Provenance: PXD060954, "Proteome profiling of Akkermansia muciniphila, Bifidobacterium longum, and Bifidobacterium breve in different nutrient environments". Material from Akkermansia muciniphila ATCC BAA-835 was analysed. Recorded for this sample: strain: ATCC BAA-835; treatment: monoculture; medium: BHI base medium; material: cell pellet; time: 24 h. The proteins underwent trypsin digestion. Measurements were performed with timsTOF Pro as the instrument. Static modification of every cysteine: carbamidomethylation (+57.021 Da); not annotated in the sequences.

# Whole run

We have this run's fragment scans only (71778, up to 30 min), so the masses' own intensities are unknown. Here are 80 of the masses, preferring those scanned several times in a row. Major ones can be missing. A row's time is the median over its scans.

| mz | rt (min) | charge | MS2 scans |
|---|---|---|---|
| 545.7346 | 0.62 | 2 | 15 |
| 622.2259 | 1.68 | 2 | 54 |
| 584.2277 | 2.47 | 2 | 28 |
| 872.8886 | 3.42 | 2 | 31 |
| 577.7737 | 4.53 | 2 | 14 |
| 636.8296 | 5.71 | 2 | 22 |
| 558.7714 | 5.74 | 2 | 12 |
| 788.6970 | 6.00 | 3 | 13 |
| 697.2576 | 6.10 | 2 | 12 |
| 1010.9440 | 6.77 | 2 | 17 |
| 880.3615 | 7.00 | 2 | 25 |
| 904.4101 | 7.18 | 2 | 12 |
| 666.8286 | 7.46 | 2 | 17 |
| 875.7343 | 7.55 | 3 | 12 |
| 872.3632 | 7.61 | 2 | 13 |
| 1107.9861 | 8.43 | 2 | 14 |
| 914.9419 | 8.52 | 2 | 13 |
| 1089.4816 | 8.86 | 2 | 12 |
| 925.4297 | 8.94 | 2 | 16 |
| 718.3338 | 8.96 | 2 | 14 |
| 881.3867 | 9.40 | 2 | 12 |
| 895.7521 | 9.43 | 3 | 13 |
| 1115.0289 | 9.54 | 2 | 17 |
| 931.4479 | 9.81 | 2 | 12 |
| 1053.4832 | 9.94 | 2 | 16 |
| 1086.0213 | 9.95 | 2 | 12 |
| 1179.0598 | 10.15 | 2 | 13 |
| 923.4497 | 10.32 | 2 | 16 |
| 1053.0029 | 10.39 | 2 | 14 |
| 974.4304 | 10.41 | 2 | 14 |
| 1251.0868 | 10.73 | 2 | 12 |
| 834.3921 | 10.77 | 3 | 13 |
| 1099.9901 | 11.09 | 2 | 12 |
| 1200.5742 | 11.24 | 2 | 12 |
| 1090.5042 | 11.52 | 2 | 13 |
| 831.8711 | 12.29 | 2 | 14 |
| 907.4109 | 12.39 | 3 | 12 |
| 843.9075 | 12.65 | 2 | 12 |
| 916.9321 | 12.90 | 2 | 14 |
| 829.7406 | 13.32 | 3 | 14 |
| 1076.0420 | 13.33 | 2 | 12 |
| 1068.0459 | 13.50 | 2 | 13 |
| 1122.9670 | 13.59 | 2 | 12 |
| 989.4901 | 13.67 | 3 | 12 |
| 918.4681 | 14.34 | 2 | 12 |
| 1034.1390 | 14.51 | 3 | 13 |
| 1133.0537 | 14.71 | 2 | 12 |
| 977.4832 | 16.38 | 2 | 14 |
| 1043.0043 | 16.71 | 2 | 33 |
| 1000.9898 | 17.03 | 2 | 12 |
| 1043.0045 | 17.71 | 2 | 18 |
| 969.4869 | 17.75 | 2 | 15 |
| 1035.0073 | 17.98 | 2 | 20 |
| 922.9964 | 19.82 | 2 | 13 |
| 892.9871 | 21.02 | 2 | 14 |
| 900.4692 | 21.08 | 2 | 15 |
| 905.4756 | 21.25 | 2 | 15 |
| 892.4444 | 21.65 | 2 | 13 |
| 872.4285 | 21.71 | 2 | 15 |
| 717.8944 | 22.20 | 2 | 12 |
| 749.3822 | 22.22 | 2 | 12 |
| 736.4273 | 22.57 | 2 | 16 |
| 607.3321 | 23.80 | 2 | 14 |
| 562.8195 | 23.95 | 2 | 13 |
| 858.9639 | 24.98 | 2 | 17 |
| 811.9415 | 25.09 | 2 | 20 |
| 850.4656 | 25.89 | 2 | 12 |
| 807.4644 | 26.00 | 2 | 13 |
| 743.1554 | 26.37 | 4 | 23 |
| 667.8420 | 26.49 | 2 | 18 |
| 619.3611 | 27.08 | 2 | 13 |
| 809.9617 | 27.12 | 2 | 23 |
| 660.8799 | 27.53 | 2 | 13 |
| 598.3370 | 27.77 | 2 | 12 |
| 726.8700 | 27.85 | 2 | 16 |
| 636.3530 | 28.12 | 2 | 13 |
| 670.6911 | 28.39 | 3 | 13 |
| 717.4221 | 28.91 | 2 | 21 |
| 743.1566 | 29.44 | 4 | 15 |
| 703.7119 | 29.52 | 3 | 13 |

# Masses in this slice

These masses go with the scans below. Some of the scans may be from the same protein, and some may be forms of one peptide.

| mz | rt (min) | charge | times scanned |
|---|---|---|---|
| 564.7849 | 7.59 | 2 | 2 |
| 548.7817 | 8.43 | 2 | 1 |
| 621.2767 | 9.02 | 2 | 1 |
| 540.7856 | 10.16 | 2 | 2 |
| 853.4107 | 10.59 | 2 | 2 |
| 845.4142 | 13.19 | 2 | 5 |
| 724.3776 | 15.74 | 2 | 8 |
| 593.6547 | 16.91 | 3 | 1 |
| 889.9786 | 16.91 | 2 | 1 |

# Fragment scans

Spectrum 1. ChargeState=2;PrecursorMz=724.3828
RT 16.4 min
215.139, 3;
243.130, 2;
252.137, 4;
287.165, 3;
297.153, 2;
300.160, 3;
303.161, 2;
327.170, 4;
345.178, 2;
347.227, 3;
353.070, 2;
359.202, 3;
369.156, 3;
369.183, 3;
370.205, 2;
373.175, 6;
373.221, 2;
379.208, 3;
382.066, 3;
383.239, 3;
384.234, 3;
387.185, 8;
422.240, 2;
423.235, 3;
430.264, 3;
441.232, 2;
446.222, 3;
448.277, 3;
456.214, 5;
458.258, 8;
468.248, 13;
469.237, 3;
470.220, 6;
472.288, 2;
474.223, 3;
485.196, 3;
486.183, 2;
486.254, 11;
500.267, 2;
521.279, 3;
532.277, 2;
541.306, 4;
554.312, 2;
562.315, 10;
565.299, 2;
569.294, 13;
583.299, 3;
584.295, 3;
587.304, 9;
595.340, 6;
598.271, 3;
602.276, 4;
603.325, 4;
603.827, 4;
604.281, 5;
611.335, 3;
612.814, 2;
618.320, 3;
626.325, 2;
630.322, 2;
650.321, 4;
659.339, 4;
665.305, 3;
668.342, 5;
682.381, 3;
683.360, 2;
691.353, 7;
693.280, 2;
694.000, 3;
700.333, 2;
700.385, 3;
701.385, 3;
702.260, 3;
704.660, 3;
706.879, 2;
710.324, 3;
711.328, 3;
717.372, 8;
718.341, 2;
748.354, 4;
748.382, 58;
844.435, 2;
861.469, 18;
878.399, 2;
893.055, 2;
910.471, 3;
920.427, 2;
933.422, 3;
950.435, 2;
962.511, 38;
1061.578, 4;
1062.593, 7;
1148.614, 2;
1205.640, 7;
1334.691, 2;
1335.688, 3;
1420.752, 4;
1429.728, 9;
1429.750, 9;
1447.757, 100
Call: none found

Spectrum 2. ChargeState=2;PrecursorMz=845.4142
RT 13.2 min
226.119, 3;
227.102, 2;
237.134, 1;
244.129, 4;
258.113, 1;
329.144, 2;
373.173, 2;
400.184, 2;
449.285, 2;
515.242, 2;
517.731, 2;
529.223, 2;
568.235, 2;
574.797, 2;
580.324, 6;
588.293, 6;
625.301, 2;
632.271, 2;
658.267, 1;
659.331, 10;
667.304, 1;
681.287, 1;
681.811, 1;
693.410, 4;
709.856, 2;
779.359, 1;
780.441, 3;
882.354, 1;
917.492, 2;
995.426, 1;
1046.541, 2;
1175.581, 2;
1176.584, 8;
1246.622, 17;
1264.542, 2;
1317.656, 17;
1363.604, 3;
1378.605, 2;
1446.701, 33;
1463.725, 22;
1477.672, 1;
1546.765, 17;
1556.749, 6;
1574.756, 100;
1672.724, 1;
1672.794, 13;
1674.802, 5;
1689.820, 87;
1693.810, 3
Call: VIVHMLSHEEAAEQP
Chance of being right: 99%
Assigned peaks:
y2 244.13
y3 373.17
y5 515.24
y12 1378.61
y13 1477.67
b4 449.29
b5 580.32
b6 693.41
b7 780.44
b8 917.49
b9 1046.54
b10 1175.58
b10²⁺ 588.29
b11 1246.62
b12 1317.66
b12²⁺ 659.33
b13 1446.70
b14 1574.76
y2-H2O 226.12
y2-NH3 227.10
y12-NH3²⁺ 681.29
b14-H2O 1556.75
b14-NH3²⁺ 779.36
a14 1546.77
prec 1689.82
int. VH 237.13
int. AEQ 329.14
int. AAEQ 400.18

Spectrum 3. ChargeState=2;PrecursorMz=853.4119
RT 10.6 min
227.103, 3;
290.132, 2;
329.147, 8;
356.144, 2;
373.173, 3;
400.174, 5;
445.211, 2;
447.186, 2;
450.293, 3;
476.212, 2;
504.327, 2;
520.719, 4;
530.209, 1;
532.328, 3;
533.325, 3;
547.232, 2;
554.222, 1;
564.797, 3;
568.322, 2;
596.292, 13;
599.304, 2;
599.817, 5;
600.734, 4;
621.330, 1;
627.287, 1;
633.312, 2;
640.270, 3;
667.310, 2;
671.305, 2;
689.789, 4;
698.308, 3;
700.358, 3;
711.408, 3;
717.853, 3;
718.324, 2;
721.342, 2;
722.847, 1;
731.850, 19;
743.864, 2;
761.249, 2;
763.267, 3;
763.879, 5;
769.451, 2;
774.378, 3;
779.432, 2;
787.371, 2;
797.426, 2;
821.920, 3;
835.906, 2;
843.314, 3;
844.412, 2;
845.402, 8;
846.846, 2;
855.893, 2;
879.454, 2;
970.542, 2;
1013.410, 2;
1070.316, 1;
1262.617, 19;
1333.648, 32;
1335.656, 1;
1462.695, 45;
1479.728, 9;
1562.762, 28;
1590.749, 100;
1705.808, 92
Against scan 2, this peptide measures about 16.00 Da heavier. Shared peaks include that scan's y3. Moved by the same mass, divided by the ion's charge: scan 2's b10²⁺ to 596.29, b11 to 1262.62, b12 to 1333.65, b13 to 1462.70, b14 to 1590.75.
Call: VIVHM(ox)LSHEEAAEQP
Chance of being right: 90%
Assigned peaks:
y3 373.17
b10²⁺ 596.29
b11 1262.62
b12 1333.65
b13 1462.70
b13²⁺ 731.85
b14 1590.75
y2-NH3 227.10
y3-NH3 356.14
y8-NH3²⁺ 447.19
b13-H2O²⁺ 722.85
b14-NH3²⁺ 787.37
a14 1562.76
prec-H2O²⁺ 844.41
prec 1705.81
int. AEQ 329.15

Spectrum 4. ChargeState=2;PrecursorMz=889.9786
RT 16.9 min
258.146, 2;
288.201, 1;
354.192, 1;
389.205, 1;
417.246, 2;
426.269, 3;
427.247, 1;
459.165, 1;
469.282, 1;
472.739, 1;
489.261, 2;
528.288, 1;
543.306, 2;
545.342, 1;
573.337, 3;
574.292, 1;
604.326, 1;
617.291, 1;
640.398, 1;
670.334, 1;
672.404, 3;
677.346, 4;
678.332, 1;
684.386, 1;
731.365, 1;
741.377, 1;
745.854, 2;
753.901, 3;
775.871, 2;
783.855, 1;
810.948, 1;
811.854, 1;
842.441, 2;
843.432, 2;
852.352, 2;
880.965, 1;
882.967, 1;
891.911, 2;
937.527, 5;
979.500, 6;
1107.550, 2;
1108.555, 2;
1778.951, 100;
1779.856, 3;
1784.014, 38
Call: IALQFVQHPEQAELR
Chance of being right: 99%
Assigned peaks:
y2 288.20
y3 417.25
y7 842.44
y8 979.50
y9 1107.55
y11²⁺ 677.35
y12²⁺ 741.38
b4 426.27
b5 573.34
b6 672.40
b8 937.53
a5 545.34
prec-H2O²⁺ 880.97
prec 1778.95
y9 isotope 1108.56

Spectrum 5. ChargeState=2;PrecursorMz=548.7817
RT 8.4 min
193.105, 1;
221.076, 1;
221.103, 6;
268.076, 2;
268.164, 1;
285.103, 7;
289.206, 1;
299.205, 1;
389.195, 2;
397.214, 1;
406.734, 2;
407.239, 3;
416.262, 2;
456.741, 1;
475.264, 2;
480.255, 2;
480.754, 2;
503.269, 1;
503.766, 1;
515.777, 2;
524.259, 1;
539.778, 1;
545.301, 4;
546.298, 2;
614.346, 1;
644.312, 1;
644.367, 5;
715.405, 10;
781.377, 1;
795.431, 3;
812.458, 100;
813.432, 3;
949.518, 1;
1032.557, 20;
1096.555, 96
Call: M(ox)HPAVEQIR
Chance of being right: 99%
Assigned peaks:
y3 416.26
y4 545.30
y5 644.37
y6 715.41
y7 812.46
y7²⁺ 406.73
y8 949.52
y8²⁺ 475.26
b2 285.10
y7-NH3 795.43
b2-CH4SO 221.10
b4-CH4SO 389.20
prec-H2O²⁺ 539.78
prec 1096.56
int. PAV 268.16

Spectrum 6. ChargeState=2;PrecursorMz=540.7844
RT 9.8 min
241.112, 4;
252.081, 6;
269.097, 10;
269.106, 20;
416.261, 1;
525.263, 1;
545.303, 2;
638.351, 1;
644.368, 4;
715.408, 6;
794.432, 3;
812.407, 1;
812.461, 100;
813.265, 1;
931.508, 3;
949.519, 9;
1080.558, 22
Against scan 5, the neutral mass is about 15.99 Da lighter. The peaks in common include that scan's y3, y4, y5, y6, y7 and y8. Moved by the same mass: that scan's b2 to 269.11.
Call: MHPAVEQIR
Chance of being right: 99%
Assigned peaks:
y3 416.26
y4 545.30
y5 644.37
y6 715.41
y7 812.46
y8 949.52
b2 269.11
y8-H2O 931.51
a2 241.11
prec 1080.56
int. PAVEQ 525.26
int. PAVEQI 638.35

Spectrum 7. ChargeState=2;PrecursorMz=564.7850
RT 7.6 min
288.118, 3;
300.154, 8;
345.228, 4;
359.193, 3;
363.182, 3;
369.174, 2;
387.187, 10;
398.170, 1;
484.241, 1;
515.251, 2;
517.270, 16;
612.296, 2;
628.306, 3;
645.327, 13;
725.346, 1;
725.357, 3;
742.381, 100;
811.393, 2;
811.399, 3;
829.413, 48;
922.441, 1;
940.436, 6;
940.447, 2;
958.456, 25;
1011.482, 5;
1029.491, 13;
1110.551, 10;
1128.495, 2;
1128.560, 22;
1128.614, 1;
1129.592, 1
Call: VAESPQGDAVR
Chance of being right: 99%
Assigned peaks:
y5 517.27
y6 645.33
y7 742.38
y8 829.41
y9 958.46
y10 1029.49
y10²⁺ 515.25
b3 300.15
b4 387.19
b5 484.24
b6 612.30
y6-NH3 628.31
y7-NH3 725.36
y7-NH3²⁺ 363.18
y8-H2O 811.40
y9-H2O 940.45
y10-H2O 1011.48
b4-H2O 369.17
a4 359.19
prec 1128.56
int. AES 288.12

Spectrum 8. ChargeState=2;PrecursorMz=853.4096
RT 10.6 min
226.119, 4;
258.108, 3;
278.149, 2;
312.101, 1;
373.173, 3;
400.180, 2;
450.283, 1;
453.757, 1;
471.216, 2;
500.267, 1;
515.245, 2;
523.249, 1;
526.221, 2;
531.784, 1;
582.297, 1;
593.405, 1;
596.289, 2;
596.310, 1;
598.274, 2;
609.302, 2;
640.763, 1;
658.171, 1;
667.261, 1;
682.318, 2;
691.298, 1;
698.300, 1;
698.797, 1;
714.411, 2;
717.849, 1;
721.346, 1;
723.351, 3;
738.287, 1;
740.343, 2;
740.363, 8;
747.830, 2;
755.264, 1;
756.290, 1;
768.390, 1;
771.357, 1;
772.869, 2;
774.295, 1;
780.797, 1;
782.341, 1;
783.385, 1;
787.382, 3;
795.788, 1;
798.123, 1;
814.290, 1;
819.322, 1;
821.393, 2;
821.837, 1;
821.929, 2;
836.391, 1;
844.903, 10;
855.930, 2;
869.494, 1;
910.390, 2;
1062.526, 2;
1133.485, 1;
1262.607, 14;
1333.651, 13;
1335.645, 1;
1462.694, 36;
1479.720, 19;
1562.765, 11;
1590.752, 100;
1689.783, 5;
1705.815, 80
Same precursor as scan 3 and at about the same time. Shared peaks include scan 3's b10²⁺, b11, b12, b13, b14 and y3.
Call: VIVHM(ox)LSHEEAAEQP
Chance of being right: 99%
Assigned peaks:
y3 373.17
y5 515.25
y8 910.39
b9 1062.53
b9²⁺ 531.78
b10²⁺ 596.29
b11 1262.61
b12 1333.65
b13 1462.69
b14 1590.75
y2-H2O 226.12
y7-NH3 756.29
b8-CH4SO 869.49
b14-NH3²⁺ 787.38
a14 1562.77
prec-NH3²⁺ 844.90
prec 1705.82
int. EQ 258.11
int. AAEQ 400.18

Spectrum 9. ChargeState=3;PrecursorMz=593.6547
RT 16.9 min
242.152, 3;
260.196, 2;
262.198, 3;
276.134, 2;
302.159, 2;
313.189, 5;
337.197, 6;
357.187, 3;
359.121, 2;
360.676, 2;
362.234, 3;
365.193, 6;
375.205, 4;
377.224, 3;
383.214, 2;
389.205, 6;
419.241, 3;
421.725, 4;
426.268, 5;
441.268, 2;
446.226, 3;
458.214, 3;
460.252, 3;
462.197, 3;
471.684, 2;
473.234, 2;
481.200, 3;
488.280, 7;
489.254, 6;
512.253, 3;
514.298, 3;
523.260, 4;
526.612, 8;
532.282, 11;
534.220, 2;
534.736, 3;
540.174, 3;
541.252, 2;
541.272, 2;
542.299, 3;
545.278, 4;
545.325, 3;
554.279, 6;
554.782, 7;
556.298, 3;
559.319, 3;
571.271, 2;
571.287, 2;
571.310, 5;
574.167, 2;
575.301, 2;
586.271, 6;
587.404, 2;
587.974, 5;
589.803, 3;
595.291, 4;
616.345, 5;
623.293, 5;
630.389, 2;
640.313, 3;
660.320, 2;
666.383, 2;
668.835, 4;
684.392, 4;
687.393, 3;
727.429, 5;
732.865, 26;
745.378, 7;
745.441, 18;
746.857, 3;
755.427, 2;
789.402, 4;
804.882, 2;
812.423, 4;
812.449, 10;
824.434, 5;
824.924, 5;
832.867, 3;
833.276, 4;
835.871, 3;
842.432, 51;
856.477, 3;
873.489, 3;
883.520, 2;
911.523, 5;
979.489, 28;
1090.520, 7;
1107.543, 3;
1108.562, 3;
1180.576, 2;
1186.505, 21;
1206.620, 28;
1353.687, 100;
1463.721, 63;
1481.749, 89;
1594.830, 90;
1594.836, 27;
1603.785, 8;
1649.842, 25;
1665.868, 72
The same neutral mass as scan 4, at another charge and at about the same time. Shared peaks include scan 4's b4, y7, y8 and y9.
Call: IALQFVQHPEQAELR
Chance of being right: 99%
Assigned peaks:
y4 488.28
y5 616.35
y6 745.38
y7 842.43
y7²⁺ 421.73
y8 979.49
y9 1107.54
y9²⁺ 554.28
y10 1206.62
y11 1353.69
y12 1481.75
y13 1594.84
y13³⁺ 532.28
y14 1665.87
b4 426.27
y7-H2O 824.43
y9-NH3 1090.52
y9-H2O²⁺ 545.28
y10-NH3²⁺ 595.29
y11-NH3²⁺ 668.84
y12-H2O 1463.72
y12-NH3²⁺ 732.87
y13-NH3²⁺ 789.40
y14-NH3²⁺ 824.92
b8-H2O²⁺ 460.25
prec-NH3³⁺ 587.97
int. LQ 242.15
int. QF 276.13
int. ALQ 313.19
int. VQH 365.19
y9²⁺ isotope 554.78

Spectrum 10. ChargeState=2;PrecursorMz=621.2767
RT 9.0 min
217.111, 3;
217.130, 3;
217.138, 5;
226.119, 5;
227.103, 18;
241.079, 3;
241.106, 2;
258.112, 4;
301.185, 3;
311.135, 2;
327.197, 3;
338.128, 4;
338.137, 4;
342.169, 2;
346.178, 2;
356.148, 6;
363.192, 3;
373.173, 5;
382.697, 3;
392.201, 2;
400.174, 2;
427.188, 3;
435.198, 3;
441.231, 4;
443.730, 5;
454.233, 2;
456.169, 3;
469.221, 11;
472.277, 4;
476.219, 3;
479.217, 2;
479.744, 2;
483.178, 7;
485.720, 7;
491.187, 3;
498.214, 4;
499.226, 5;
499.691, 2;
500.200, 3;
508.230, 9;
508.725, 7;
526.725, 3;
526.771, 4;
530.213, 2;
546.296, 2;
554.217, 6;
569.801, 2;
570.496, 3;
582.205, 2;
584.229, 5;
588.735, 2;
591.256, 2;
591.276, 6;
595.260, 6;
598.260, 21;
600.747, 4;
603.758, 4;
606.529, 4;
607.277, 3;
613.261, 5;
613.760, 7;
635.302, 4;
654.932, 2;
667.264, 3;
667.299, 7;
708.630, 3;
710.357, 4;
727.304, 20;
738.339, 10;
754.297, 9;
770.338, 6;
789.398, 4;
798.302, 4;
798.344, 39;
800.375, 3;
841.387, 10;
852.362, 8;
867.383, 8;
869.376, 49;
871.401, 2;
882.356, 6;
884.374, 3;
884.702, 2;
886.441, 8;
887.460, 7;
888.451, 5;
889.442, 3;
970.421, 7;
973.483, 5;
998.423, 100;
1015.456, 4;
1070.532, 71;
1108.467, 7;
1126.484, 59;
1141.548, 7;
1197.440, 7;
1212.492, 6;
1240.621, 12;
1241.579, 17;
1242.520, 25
Against scan 2, the neutral mass is about 448.28 Da lighter. Recurring here: scan 2's y3. Shifted by that mass: that scan's b8 to 469.22 (b4 here), b9 to 598.26 (b5 here), b10 to 727.30 (b6 here), b11 to 798.34 (b7 here), b12 to 869.38 (b8 here).
Call: MLSHEEAAEQP
Chance of being right: 99%
Assigned peaks:
y3 373.17
b4 469.22
b5 598.26
b6 727.30
b7 798.34
b8 869.38
b8²⁺ 435.20
b9 998.42
b10 1126.48
y2-H2O 226.12
y2-NH3 227.10
y3-NH3 356.15
y4-NH3 427.19
y5-NH3 498.21
b10-H2O 1108.47
a2 217.14
a8 841.39

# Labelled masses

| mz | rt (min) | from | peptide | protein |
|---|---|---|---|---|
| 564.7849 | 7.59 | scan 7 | VAESPQGDAVR | KH domain protein (B2UN27) |
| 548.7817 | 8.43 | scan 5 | M(ox)HPAVEQIR | KH domain protein (B2UN27) |
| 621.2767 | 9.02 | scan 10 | MLSHEEAAEQP | KH domain protein (B2UN27) |
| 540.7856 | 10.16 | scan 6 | MHPAVEQIR | KH domain protein (B2UN27) |
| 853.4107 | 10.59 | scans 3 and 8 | VIVHM(ox)LSHEEAAEQP | KH domain protein (B2UN27) |
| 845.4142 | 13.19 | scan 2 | VIVHMLSHEEAAEQP | KH domain protein (B2UN27) |
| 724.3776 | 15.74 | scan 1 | not assigned | - |
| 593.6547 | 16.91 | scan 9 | IALQFVQHPEQAELR | KH domain protein (B2UN27) |
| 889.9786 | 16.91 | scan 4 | IALQFVQHPEQAELR | KH domain protein (B2UN27) |

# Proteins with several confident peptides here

- Scans 2, 3, 4, 5, 6, 7, 8, 9 and 10: 5 peptides of KH domain protein (Amuc_1820, B2UN27). These scans cover residues 1-9, 15-40 and 79-93 of its 93 residues.